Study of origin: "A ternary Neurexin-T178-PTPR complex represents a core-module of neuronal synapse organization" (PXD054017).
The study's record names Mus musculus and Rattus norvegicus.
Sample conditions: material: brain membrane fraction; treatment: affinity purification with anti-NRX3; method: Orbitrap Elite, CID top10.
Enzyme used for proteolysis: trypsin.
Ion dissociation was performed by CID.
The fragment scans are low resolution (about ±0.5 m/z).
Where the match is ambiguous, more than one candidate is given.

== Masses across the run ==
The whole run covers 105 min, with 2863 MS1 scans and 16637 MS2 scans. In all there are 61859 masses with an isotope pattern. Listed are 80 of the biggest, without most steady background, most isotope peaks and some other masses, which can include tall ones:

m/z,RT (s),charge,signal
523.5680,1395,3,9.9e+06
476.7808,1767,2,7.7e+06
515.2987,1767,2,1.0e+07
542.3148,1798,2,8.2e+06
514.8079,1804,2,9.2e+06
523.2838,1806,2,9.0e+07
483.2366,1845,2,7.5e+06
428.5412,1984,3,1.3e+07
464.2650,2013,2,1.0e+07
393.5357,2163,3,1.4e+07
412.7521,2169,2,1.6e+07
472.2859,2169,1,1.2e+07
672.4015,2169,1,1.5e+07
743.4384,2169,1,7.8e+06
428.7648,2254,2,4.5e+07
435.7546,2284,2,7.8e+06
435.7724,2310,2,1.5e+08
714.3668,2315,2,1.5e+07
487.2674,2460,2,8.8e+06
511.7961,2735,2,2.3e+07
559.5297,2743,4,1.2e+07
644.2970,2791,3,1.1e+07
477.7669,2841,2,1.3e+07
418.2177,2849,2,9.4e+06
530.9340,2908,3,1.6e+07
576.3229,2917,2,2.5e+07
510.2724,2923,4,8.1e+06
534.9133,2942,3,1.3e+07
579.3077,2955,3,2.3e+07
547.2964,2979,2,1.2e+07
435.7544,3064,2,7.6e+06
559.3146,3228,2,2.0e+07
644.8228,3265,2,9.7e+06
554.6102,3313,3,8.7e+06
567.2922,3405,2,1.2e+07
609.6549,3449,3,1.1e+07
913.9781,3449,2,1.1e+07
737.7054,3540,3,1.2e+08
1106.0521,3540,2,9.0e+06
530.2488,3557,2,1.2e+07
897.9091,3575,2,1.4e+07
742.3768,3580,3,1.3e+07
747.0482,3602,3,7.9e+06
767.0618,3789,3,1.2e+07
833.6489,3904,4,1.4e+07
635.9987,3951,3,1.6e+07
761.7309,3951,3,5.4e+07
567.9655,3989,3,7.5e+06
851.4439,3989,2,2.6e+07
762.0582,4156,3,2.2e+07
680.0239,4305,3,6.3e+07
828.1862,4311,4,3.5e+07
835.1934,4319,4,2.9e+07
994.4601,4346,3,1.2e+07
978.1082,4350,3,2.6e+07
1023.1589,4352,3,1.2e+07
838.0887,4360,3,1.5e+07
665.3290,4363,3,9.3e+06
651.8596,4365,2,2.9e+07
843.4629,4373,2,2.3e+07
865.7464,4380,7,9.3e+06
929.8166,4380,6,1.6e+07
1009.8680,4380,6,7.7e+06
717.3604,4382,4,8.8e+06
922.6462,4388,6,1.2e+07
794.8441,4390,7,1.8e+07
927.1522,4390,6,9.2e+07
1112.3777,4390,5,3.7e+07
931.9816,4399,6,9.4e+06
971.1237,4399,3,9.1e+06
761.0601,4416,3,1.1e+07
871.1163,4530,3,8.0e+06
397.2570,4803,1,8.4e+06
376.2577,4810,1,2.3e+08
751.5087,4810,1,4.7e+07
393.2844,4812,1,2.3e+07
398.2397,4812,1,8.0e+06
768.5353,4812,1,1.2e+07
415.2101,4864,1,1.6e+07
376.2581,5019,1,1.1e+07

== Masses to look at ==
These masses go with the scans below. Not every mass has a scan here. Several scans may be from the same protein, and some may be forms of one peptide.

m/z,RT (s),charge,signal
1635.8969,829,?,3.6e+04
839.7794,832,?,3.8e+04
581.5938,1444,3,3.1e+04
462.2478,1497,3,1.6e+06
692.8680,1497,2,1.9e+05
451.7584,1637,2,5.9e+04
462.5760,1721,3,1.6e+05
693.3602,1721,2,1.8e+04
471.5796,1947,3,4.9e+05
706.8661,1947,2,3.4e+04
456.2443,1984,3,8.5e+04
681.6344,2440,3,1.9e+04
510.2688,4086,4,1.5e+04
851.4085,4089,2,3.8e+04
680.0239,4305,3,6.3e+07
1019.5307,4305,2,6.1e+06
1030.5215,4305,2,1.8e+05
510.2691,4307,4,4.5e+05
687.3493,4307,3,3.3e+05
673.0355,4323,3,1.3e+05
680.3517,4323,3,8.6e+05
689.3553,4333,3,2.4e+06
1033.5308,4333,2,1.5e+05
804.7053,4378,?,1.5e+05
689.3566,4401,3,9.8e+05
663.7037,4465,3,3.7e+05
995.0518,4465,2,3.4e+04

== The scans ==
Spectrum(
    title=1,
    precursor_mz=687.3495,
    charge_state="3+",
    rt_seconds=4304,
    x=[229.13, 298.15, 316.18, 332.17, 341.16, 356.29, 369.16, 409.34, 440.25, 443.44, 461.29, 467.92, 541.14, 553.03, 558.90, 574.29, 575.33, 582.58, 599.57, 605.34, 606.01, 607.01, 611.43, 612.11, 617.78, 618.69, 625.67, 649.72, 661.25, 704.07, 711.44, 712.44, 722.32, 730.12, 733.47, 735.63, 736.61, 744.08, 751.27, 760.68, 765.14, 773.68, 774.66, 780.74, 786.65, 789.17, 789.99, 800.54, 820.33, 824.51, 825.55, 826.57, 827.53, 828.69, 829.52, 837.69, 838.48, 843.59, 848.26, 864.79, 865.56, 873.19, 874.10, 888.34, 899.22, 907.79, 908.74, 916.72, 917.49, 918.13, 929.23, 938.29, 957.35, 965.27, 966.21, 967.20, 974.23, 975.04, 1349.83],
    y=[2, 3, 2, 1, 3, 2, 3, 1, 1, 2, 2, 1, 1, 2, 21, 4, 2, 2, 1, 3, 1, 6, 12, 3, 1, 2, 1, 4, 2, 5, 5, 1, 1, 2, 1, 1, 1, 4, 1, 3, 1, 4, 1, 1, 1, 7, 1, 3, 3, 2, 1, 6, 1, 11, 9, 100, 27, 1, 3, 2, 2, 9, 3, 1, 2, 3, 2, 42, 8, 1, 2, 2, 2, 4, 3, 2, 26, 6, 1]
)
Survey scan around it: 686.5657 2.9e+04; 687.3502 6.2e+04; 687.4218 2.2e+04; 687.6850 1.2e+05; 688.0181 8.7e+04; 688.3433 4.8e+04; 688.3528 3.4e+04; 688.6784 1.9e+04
Annotated peaks: 837.69 is y15²⁺ | 916.72 is y17²⁺ | 974.23 is y18²⁺ | 558.90 is y15³⁺ | 611.43 is y17³⁺ | 828.69 is y15-H2O²⁺ | 873.19 is y16²⁺ | 789.17 is y14²⁺ | 607.01 is y10²⁺ | 704.07 is y12²⁺ | 574.29 is y5 | 744.08 is b14²⁺ | 848.26 is b9 | 298.15 is b3-H2O | 800.54 is b15²⁺ | 760.68 is y13²⁺ | 369.16 is b4-H2O | 824.51 is y7 | 461.29 is y4 | 229.13 is b2 | 575.33 is y5 iso1 | 825.55 is y7 iso1
Candidate peptides:
1. IDSAPGLGDFLQLHIEQGK with a sodium ion in place of a proton (+21.982 Da); the site is not settled (confidence 90%)

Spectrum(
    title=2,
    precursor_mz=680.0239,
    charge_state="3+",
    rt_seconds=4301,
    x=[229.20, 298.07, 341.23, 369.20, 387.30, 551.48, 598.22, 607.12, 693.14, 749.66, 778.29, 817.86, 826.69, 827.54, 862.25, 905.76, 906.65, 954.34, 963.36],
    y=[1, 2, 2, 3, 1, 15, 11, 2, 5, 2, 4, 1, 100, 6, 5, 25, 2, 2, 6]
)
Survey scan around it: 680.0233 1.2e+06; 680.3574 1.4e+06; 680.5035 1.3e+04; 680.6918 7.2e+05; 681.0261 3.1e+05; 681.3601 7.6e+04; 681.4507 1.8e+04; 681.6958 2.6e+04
Against scan 1, the neutral mass is about 21.98 Da lighter. Shared peaks include scan 1's b2 and y10²⁺. Moved by the same mass, divided by the ion's charge: that scan's y12²⁺ to 693.14, y14²⁺ to 778.29, y15²⁺ to 826.69, y15³⁺ to 551.48, y16²⁺ to 862.25.
Annotated peaks: 826.69 is y15²⁺ | 905.76 is y17²⁺ | 551.48 is y15³⁺ | 963.36 is y18²⁺ | 693.14 is y12²⁺ | 862.25 is y16²⁺ | 778.29 is y14²⁺ | 369.20 is b4-H2O | 607.12 is y10²⁺ | 229.20 is b2 | 387.30 is b4
Candidate peptides:
1. IDSAPGLGDFLQLHIEQGK (confidence 90%)

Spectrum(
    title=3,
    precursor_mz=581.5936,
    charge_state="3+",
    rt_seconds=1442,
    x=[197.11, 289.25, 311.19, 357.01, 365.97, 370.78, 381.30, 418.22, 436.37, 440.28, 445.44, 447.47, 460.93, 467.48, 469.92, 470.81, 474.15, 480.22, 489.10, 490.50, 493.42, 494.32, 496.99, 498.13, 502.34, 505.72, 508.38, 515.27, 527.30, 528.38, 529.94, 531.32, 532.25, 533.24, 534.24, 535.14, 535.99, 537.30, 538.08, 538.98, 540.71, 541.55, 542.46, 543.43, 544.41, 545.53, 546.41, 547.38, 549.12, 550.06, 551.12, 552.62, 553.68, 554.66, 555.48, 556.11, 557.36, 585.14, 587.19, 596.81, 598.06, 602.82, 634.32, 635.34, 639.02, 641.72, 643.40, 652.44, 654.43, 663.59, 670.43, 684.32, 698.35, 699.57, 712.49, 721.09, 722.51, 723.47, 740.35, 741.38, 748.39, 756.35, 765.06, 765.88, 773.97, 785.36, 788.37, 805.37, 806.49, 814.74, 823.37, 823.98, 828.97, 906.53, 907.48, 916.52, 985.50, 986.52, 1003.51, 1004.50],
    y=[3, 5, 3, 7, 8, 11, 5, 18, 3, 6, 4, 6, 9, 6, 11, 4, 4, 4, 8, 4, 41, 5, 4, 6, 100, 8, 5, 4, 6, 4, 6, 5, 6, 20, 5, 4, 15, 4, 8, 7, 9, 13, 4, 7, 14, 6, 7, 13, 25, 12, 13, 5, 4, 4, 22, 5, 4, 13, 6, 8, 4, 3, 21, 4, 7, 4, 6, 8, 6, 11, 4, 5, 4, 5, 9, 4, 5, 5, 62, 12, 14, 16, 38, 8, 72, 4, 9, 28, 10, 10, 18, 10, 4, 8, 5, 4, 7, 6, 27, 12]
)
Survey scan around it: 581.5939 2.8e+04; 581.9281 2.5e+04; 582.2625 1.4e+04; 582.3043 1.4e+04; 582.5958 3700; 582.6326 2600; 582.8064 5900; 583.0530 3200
Annotated peaks: 502.34 is y9²⁺ | 773.97 is y13²⁺ | 740.35 is b6 | 493.42 is y9-H2O²⁺ | 765.06 is y13-H2O²⁺ | 805.37 is y7 | 1003.51 is y9 | 555.48 is b10²⁺ | 634.32 is y5 | 533.24 is y4 | 418.22 is y3 | 823.37 is y14²⁺ | 748.39 is y6 | 741.38 is b6 iso1 | 1004.50 is y9 iso1 | 663.59 is b12²⁺ | 469.92 is b8²⁺ | 370.78 is b6²⁺ | 806.49 is y7 iso1 | 788.37 is y7-NH3 | 460.93 is b8-H2O²⁺ | 652.44 is y11²⁺ | 906.53 is y8 | 440.28 is b4 | 907.48 is y8 iso1 | 534.24 is y4 iso1 | 635.34 is y5 iso1 | 515.27 is y4-H2O | 311.19 is b3 | 197.11 is b2
Candidate peptides:
1. PVNEHYPTGNTDNER (confidence 99%)

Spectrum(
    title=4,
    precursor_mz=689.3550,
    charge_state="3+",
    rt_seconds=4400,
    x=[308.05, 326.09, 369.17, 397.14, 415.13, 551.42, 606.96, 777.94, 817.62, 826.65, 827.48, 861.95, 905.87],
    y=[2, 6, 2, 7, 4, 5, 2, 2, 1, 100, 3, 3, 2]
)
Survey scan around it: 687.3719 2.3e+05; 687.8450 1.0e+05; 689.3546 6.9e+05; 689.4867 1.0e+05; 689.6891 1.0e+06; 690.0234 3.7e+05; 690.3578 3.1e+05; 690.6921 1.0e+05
Annotated peaks: 826.65 is y15²⁺ | 397.14 is b4-H2O | 326.09 is b3-H2O | 415.13 is b4 | 861.95 is y16²⁺ | 905.87 is y17²⁺
Candidate peptides:
1. [+27.9949]-IDSAPGLGDFLQLHIEQGK (confidence 35%)

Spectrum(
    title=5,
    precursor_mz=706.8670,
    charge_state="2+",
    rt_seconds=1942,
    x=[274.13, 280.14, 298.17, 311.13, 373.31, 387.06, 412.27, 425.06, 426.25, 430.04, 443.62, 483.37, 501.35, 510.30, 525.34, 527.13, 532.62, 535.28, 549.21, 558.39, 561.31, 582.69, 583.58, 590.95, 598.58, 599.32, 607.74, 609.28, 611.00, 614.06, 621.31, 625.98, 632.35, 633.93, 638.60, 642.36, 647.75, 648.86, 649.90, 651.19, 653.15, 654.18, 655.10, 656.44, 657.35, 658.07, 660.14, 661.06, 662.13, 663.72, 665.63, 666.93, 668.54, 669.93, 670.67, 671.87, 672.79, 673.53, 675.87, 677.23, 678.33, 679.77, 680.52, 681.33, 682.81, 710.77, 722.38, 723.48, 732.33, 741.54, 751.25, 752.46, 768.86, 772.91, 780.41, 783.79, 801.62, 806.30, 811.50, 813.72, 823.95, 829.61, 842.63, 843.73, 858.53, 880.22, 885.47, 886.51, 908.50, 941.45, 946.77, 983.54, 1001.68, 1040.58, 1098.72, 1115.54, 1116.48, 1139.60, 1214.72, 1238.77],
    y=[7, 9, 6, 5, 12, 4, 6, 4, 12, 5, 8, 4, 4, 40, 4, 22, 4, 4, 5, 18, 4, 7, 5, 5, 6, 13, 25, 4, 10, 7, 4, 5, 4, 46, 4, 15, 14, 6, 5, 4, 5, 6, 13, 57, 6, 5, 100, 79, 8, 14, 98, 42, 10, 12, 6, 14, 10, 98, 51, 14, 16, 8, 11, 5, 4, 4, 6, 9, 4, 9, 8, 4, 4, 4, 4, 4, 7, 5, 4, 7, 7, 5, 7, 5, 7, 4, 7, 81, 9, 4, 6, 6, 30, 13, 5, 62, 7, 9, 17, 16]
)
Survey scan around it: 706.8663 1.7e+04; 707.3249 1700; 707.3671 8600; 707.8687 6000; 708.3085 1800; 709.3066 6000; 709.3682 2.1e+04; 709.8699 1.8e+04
Annotated peaks: 673.53 is y5 | 886.51 is y7 | 1115.54 is y9 | 656.44 is y11²⁺ | 510.30 is y4 | 1001.68 is y8 | 607.74 is y10²⁺ | 527.13 is b5 | 558.39 is y9²⁺ | 1214.72 is y10 | 1238.77 is b11 | 1040.58 is b9 | 373.31 is y3 | 280.14 is b3-H2O | 1139.60 is b10 | 723.48 is b7-NH3 | 274.13 is y2 | 885.47 is b8-H2O | 1116.48 is y9 iso1 | 298.17 is b3 | 983.54 is y8-H2O | 722.38 is b7-H2O | 412.27 is b4 | 829.61 is y6
Candidate peptides:
1. TPVNDGK[+27.9949]YHVVR (confidence 90%)

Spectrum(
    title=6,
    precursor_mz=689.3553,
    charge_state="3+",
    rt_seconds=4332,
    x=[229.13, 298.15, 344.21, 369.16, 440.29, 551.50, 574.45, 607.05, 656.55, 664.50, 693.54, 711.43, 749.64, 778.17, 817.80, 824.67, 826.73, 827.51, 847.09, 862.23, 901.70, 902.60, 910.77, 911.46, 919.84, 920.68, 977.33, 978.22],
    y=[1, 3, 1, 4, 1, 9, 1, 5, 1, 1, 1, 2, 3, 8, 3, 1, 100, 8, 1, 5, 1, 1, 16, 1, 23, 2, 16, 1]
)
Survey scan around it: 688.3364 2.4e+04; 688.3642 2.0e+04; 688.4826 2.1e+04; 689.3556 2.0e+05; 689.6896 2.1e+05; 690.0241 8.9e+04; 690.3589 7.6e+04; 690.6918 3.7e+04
Compared with scan 2, the neutral mass is about 27.99 Da heavier. The peaks in common include that scan's b2, y10²⁺, y14²⁺, y15²⁺, y15³⁺ and y16²⁺. Shifted by that mass, divided by the ion's charge: scan 2's y17²⁺ to 919.84, y18²⁺ to 977.33.
Annotated peaks: 826.73 is y15²⁺ | 919.84 is y17²⁺ | 910.77 is y17-H2O²⁺ | 977.33 is y18²⁺ | 551.50 is y15³⁺ | 778.17 is y14²⁺ | 607.05 is y10²⁺ | 862.23 is y16²⁺ | 749.64 is y13²⁺ | 229.13 is b2 | 344.21 is b3
Candidate peptides:
1. IDS[+27.9949]APGLGDFLQLHIEQGK (confidence 85%)
2. [+27.9949]-IDSAPGLGDFLQLHIEQGK (confidence 5%)
Too few site-determining ions to place the modification firmly.

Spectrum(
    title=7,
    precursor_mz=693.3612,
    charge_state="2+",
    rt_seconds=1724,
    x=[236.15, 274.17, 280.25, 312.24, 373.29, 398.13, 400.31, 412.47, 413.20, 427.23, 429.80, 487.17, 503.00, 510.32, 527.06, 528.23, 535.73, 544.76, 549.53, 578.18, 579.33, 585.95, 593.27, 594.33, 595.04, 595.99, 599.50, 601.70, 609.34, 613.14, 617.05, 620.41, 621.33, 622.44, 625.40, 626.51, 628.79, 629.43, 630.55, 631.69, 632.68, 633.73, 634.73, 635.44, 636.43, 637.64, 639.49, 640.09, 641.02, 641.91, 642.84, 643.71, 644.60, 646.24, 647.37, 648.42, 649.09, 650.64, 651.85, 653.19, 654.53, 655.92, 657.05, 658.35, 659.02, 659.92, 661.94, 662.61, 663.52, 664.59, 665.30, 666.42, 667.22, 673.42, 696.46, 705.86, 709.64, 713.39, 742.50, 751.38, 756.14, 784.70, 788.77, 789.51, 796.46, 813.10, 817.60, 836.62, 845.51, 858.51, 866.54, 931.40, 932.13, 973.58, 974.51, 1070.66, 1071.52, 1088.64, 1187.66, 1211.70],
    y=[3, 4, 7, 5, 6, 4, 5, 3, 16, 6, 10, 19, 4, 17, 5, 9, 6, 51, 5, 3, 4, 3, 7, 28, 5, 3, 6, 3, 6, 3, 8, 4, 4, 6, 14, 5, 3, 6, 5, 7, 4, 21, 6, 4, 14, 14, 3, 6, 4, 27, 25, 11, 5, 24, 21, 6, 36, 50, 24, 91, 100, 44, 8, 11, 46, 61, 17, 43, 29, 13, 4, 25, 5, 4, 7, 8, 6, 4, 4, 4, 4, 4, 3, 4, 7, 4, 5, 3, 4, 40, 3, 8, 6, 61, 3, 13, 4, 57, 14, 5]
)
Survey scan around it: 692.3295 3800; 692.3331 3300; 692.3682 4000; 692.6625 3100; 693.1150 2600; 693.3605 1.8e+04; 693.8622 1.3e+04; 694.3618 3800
Compared with scan 5, this peptide measures about 27.01 Da lighter. Shared peaks include scan 5's y2, y3, y4 and y5. Moved by the same mass, divided by the ion's charge: scan 5's b11 to 1211.70, y9 to 1088.64, y9²⁺ to 544.76, y10 to 1187.66, y10²⁺ to 594.33.
Annotated peaks: 973.58 is y8 | 1088.64 is y9 | 544.76 is y9²⁺ | 858.51 is y7 | 594.33 is y10²⁺ | 510.32 is y4 | 413.20 is b4 | 1187.66 is y10 | 528.23 is b5 | 280.25 is b3-H2O | 373.29 is y3 | 1211.70 is b11 | 673.42 is y5 | 713.39 is b7 | 274.17 is y2 | 974.51 is y8 iso1
Candidate peptides:
1. TPVN[+0.9840]DGKYHVVR (confidence 99%)

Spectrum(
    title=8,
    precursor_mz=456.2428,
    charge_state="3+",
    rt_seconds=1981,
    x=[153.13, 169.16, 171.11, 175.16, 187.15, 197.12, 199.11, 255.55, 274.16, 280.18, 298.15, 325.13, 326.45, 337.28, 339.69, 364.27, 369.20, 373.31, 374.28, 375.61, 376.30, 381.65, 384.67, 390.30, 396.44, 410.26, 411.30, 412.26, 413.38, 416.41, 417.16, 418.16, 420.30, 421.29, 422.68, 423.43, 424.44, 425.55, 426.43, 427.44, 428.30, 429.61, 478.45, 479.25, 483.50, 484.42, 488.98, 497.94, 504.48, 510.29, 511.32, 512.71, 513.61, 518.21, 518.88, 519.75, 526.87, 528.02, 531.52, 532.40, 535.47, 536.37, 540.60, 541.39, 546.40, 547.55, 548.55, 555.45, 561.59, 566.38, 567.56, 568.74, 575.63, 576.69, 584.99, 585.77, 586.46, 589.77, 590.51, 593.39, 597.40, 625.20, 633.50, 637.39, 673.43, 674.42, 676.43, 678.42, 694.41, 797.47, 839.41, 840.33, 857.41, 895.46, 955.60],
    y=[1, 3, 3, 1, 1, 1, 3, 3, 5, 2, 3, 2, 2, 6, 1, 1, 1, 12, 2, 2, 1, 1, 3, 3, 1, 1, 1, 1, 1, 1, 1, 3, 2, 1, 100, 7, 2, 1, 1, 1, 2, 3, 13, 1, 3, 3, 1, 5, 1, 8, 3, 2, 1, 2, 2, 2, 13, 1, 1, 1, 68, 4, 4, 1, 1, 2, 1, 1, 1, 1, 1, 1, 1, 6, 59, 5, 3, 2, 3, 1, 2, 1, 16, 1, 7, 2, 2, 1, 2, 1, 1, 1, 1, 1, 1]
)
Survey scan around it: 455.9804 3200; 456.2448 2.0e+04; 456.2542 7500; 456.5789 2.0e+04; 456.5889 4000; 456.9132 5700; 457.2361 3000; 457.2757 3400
Against scan 7, the neutral mass is about 19.00 Da lighter. Recurring here: that scan's y2, y3, y4 and y5. Shifted by that mass, divided by the ion's charge: scan 7's y9²⁺ to 535.47, y10²⁺ to 584.99.
Annotated peaks: 422.68 is y11³⁺ | 535.47 is y9²⁺ | 584.99 is y10²⁺ | 633.50 is y11²⁺ | 478.45 is y8²⁺ | 373.31 is y3 | 510.29 is y4 | 673.43 is y5 | 337.28 is y5²⁺ | 497.94 is b9²⁺ | 274.16 is y2 | 511.32 is y4 iso1 | 171.11 is a2 | 199.11 is b2 | 298.15 is b3 | 674.42 is y5 iso1 | 547.55 is b10²⁺ | 280.18 is b3-H2O | 374.28 is y3 iso1
Candidate peptides:
1. TPVND[-18.0106]GKYHVVR (confidence 85%)

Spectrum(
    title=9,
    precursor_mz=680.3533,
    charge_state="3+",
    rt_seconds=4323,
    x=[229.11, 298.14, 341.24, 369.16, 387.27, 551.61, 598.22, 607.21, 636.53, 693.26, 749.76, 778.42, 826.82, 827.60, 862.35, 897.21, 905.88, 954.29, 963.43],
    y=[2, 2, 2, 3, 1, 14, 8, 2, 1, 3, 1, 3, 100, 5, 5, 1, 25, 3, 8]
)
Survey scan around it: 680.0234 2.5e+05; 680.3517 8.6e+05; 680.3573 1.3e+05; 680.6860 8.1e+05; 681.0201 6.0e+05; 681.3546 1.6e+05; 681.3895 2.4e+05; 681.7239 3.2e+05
Annotated peaks: 826.82 is y15²⁺ | 905.88 is y17²⁺ | 551.61 is y15³⁺ | 963.43 is y18²⁺ | 862.35 is y16²⁺ | 778.42 is y14²⁺ | 369.16 is b4-H2O | 229.11 is b2 | 387.27 is b4
Candidate peptides:
1. IDSAPGLGDFLQLHIEQ[+0.9840]GK (confidence 20%)
2. IDSAPGLGDFLQ[+0.9840]LHIEQGK (confidence 15%)
Too few site-determining ions to place the modification firmly.

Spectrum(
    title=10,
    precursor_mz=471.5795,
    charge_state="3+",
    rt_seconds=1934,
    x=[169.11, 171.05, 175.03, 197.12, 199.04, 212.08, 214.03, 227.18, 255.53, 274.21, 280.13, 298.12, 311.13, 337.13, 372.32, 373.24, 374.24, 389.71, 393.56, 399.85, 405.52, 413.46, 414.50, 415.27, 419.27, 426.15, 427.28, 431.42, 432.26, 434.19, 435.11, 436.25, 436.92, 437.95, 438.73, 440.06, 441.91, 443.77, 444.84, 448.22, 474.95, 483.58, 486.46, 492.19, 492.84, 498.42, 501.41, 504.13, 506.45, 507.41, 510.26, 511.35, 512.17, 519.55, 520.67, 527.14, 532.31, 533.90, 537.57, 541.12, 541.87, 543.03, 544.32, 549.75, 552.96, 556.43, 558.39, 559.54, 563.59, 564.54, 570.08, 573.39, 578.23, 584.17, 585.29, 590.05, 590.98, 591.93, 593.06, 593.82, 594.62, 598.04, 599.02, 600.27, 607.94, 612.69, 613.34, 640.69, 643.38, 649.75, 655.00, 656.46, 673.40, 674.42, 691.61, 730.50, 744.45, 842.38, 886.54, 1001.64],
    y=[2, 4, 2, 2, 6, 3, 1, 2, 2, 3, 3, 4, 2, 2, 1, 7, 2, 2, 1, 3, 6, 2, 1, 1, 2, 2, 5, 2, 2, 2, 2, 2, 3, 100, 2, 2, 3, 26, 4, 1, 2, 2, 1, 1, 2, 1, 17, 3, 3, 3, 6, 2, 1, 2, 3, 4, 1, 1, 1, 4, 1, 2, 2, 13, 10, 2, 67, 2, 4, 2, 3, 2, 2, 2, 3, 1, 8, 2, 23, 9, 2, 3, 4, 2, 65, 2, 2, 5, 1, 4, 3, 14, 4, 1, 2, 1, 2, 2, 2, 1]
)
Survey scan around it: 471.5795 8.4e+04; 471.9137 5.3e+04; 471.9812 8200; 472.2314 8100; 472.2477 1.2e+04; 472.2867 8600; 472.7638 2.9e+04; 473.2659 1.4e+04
The same neutral mass as scan 5, in a different charge state and at about the same time. Recurring here: that scan's b5, y2, y3, y4, y5, y9²⁺, y10²⁺ and y11²⁺.
Annotated peaks: 437.95 is y11³⁺ | 558.39 is y9²⁺ | 607.94 is y10²⁺ | 501.41 is y8²⁺ | 656.46 is y11²⁺ | 549.75 is y9-NH3²⁺ or y9-H2O²⁺ | 373.24 is y3 | 510.26 is y4 | 199.04 is b2 | 673.40 is y5 | 171.05 is a2 | 298.12 is b3 | 527.14 is b5 | 520.67 is b9²⁺ | 274.21 is y2 | 280.13 is b3-H2O | 175.03 is y1 | 511.35 is y4 iso1 | 584.17 is b6 | 374.24 is y3 iso1 | 674.42 is y5 iso1
Candidate peptides:
1. TPVNDGK[+27.9949]YHVVR (confidence 90%)

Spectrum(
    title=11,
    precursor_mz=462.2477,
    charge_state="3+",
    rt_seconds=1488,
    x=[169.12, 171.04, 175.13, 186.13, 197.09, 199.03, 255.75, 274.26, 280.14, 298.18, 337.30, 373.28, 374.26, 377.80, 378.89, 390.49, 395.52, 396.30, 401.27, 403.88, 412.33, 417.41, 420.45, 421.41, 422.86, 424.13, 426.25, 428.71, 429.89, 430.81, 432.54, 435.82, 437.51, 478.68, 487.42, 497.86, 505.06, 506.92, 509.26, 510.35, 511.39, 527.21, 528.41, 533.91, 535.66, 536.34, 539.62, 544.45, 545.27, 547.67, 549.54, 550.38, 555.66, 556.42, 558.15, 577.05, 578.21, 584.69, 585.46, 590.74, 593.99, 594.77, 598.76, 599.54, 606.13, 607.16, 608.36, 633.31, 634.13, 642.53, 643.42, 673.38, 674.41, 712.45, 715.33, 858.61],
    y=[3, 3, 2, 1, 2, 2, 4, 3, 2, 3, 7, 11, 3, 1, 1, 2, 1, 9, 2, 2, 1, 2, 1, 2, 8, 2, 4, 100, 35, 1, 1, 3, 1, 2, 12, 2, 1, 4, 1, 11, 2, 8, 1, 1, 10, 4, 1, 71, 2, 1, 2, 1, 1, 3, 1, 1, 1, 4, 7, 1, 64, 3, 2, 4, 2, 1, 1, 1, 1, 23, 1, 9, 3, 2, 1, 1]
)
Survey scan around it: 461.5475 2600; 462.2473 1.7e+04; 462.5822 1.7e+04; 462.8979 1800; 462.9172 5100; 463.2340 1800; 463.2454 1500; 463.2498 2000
Compared with scan 7, this peptide measures about 0.99 Da lighter. Recurring here: scan 7's y2, y3, y4, y5, y9²⁺ and y10²⁺.
Annotated peaks: 428.71 is y11³⁺ | 544.45 is y9²⁺ | 593.99 is y10²⁺ | 642.53 is y11²⁺ | 487.42 is y8²⁺ | 510.35 is y4 | 373.28 is y3 | 535.66 is y9-H2O²⁺ or y9-NH3²⁺ | 673.38 is y5 | 396.30 is y10³⁺ | 527.21 is b5 | 337.30 is y5²⁺ | 255.75 is y4²⁺ | 506.92 is b9²⁺ | 298.18 is b3 | 274.26 is y2 | 171.04 is a2 | 556.42 is b10²⁺ | 374.26 is y3 iso1 | 674.41 is y5 iso1 | 712.45 is b7 | 199.03 is b2 | 280.14 is b3-H2O | 511.39 is y4 iso1 | 175.13 is y1
Candidate peptides:
1. TPVNDGKYHVVR (confidence 99%)

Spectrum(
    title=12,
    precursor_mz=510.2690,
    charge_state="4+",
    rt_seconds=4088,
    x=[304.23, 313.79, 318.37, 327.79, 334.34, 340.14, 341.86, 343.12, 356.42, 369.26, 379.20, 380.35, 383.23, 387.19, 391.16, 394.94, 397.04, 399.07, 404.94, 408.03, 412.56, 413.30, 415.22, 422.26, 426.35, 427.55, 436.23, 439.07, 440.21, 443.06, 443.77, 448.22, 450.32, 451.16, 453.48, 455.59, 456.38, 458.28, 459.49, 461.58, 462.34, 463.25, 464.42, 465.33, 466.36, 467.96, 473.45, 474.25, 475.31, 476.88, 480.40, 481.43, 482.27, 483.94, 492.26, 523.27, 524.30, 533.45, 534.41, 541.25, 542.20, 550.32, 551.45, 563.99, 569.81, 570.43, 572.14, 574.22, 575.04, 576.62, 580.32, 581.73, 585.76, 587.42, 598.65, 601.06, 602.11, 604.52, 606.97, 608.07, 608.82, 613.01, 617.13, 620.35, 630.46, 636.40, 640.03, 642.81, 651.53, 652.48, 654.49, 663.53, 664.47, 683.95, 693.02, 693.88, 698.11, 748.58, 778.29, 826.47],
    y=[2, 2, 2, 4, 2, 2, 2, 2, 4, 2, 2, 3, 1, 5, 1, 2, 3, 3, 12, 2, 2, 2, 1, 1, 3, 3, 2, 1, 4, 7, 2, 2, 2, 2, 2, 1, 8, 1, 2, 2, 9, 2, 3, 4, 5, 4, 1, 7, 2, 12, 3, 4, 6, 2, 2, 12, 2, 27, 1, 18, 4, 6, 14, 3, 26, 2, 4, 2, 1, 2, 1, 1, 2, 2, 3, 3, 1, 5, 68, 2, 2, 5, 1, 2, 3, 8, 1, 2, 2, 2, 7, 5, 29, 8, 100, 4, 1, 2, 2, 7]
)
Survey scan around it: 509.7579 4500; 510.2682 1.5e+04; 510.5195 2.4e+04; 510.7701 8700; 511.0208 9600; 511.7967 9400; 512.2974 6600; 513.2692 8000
Same neutral mass as scan 2, in a different charge state, but 4 min earlier. Shared peaks include that scan's b4, y10²⁺, y12²⁺ and y15³⁺.
Annotated peaks: 693.02 is y12²⁺ | 606.97 is y10²⁺ | 664.47 is y11²⁺ or b13²⁺ | 533.45 is y9²⁺ | 541.25 is b6 | 551.45 is y15³⁺ | 476.88 is y8²⁺ | 523.27 is b6-H2O | 404.94 is b9-H2O²⁺ or y10³⁺ | 462.34 is y12³⁺ | 456.38 is a5 or y12-H2O³⁺ | 654.49 is b7 | 387.19 is b4 | 542.20 is b6 iso1 | 524.30 is b6-H2O iso1
Candidate peptides:
1. IDSAPGLGDFLQLHIEQGK (confidence 99%)

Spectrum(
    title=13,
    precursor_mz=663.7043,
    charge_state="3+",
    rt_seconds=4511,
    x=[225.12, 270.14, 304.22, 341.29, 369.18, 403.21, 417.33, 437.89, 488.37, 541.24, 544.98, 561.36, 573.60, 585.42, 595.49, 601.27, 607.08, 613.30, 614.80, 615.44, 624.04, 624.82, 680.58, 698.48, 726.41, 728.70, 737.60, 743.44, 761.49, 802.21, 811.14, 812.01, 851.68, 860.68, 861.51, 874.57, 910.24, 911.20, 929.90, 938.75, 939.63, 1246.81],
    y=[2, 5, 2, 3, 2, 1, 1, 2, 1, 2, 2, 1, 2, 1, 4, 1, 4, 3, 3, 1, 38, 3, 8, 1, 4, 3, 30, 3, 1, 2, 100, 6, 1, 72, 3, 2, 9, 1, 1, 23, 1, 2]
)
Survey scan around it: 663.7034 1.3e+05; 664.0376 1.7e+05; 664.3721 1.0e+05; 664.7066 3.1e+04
Annotated peaks: 811.14 is y14²⁺ | 860.68 is y15²⁺ | 624.04 is y11²⁺ | 737.60 is y13²⁺ | 938.75 is y17²⁺ | 910.24 is y16²⁺ | 680.58 is y12²⁺ | 270.14 is b3 | 726.41 is b7-NH3 | 607.08 is y16³⁺ | 595.49 is y10²⁺ | 613.30 is b6-NH3 | 341.29 is a4 | 304.22 is y2
Candidate peptides:
1. IGVVFNIGTVDISIKEER (confidence 99%)

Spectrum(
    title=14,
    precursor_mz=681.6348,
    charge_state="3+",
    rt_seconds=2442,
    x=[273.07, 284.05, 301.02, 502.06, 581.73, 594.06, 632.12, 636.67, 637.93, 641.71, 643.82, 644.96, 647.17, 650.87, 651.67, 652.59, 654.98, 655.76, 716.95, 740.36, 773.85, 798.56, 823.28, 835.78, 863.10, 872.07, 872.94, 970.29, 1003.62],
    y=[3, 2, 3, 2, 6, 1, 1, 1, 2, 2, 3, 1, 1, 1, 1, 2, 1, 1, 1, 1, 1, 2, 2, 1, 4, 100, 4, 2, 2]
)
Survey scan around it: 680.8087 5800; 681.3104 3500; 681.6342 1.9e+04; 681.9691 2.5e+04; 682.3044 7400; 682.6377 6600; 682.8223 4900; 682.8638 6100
Annotated peaks: 872.07 is y15²⁺ | 581.73 is y15³⁺ | 863.10 is y15-H2O²⁺ | 273.07 is a2 | 301.02 is b2 | 1003.62 is y9 | 502.06 is y9²⁺
Candidate peptides:
1. NWPVNEHYPTGNTDNER (confidence 90%)

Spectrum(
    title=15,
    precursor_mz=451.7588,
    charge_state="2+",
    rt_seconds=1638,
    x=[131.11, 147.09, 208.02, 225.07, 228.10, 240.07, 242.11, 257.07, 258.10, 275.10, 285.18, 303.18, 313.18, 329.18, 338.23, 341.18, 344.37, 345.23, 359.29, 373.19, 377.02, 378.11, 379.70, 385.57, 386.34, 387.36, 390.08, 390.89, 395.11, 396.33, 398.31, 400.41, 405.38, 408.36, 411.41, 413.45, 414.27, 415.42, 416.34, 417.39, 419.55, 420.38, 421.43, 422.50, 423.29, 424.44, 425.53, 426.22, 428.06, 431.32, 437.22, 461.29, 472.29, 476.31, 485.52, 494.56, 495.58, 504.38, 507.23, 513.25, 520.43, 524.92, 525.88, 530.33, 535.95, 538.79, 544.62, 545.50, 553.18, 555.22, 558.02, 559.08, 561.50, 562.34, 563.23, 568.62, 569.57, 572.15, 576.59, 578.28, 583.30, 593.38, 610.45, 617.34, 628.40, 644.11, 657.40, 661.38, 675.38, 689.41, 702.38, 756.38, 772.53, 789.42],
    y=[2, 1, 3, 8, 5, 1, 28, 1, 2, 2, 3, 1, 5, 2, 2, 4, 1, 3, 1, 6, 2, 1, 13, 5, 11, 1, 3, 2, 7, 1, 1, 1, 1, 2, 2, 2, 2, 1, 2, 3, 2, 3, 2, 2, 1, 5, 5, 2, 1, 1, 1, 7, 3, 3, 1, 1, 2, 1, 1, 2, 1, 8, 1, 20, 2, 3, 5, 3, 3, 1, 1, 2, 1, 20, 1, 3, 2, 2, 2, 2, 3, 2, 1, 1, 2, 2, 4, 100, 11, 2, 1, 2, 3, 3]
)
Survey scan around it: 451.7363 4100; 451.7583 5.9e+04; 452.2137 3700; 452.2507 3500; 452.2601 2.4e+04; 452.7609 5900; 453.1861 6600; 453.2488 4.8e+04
Annotated peaks: 661.38 is y5 | 242.11 is b2 | 530.33 is y4 | 225.07 is b2-NH3 | 373.19 is b3 | 789.42 is y6 | 472.29 is b4 | 345.23 is a3 | 414.27 is y3-NH3
Candidate peptides:
1. LQMVK[+27.9949]QK (confidence 90%)

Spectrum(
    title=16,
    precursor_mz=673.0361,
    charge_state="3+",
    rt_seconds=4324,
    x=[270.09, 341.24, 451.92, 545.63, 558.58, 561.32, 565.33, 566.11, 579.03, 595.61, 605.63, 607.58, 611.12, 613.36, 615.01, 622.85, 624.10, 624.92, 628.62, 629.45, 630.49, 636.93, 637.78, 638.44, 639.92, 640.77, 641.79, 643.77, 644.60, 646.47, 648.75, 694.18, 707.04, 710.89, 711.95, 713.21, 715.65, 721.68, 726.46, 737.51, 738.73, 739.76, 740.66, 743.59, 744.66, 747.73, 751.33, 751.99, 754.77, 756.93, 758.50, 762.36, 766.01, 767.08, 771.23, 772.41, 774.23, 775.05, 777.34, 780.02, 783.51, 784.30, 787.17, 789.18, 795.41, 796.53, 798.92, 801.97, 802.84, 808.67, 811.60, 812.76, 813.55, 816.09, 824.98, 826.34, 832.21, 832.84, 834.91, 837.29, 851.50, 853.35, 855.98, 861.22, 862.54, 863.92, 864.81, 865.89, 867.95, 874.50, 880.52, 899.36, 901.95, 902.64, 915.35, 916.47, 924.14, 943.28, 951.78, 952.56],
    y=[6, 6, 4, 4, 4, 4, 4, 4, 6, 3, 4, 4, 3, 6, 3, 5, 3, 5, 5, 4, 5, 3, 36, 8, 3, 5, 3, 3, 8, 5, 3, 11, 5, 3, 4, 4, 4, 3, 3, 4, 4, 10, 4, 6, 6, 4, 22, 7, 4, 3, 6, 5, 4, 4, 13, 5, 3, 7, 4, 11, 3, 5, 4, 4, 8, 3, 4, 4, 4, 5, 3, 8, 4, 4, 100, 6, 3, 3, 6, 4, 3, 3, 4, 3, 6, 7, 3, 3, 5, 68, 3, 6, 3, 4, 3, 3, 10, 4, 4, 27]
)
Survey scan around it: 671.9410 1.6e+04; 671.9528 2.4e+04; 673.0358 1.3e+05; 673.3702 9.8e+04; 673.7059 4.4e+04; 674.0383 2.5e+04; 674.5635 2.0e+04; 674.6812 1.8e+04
Against scan 13, this peptide measures about 28.00 Da heavier. The peaks in common include that scan's b3. Shifted by that mass, divided by the ion's charge: that scan's y11²⁺ to 637.78, y12²⁺ to 694.18, y13²⁺ to 751.33, y14²⁺ to 824.98, y15²⁺ to 874.50.
Annotated peaks: 824.98 is y14²⁺ | 874.50 is y15²⁺ | 637.78 is y11²⁺ | 952.56 is y17²⁺ | 751.33 is y13²⁺ | 694.18 is y12²⁺ | 924.14 is y16²⁺ | 270.09 is b3 | 561.32 is y4
Candidate peptides:
1. IGVVFNIGTVDIS[+27.9949]IKEER (confidence 85%)

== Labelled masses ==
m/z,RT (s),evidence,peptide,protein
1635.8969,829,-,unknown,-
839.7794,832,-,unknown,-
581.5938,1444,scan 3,PVNEHYPTGNTDNER,Nrxn3
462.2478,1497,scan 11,TPVNDGKYHVVR,Nrxn3
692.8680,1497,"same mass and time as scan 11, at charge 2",TPVNDGKYHVVR,Nrxn3
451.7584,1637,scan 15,LQMVK[+27.9949]QK,Nrxn3
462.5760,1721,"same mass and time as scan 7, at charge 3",TPVN[+0.9840]DGKYHVVR,Nrxn3
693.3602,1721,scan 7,TPVN[+0.9840]DGKYHVVR,Nrxn3
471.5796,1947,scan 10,TPVNDGK[+27.9949]YHVVR,Nrxn3
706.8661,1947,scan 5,TPVNDGK[+27.9949]YHVVR,Nrxn3
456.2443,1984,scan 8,TPVND[-18.0106]GKYHVVR,Nrxn3
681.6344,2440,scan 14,NWPVNEHYPTGNTDNER,Nrxn3
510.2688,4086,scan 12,IDSAPGLGDFLQLHIEQGK,Nrxn3
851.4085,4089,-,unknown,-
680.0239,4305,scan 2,IDSAPGLGDFLQLHIEQGK,Nrxn3
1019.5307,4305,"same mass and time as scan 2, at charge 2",IDSAPGLGDFLQLHIEQGK,Nrxn3
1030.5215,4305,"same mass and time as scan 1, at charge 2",IDSAPGLGDFLQLHIEQGK with a sodium ion in place of a proton (+21.982 Da) (unlocalised),Nrxn3
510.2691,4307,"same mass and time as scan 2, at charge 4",IDSAPGLGDFLQLHIEQGK,Nrxn3
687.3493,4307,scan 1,IDSAPGLGDFLQLHIEQGK + a sodium ion in place of a proton (+21.982 Da) (site open),Nrxn3
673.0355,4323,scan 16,IGVVFNIGTVDIS[+27.9949]IKEER,Nrxn3
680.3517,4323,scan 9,IDSAPGLGDFLQLHIEQ[+0.9840]GK (only a guess),"Nrxn3, if the peptide is right"
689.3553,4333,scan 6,IDS[+27.9949]APGLGDFLQLHIEQGK (site uncertain),Nrxn3
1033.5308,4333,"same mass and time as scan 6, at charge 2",IDS[+27.9949]APGLGDFLQLHIEQGK (site uncertain),Nrxn3
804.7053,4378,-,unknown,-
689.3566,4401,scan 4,[+27.9949]-IDSAPGLGDFLQLHIEQGK (only a guess),"Nrxn3, if the peptide is right"
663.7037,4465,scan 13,IGVVFNIGTVDISIKEER,Nrxn3
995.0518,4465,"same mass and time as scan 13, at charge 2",IGVVFNIGTVDISIKEER,Nrxn3

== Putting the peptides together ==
- Scans 1, 2, 3, 5, 6, 7, 8, 10, 11, 12, 13, 14, 15 and 16: 6 peptides of Neurexin-3 (Nrxn3, Q6P9K9). These scans cover residues 1134-1182 and 1196-1219 of its 1571 residues. Scans 4 and 9 may belong here too.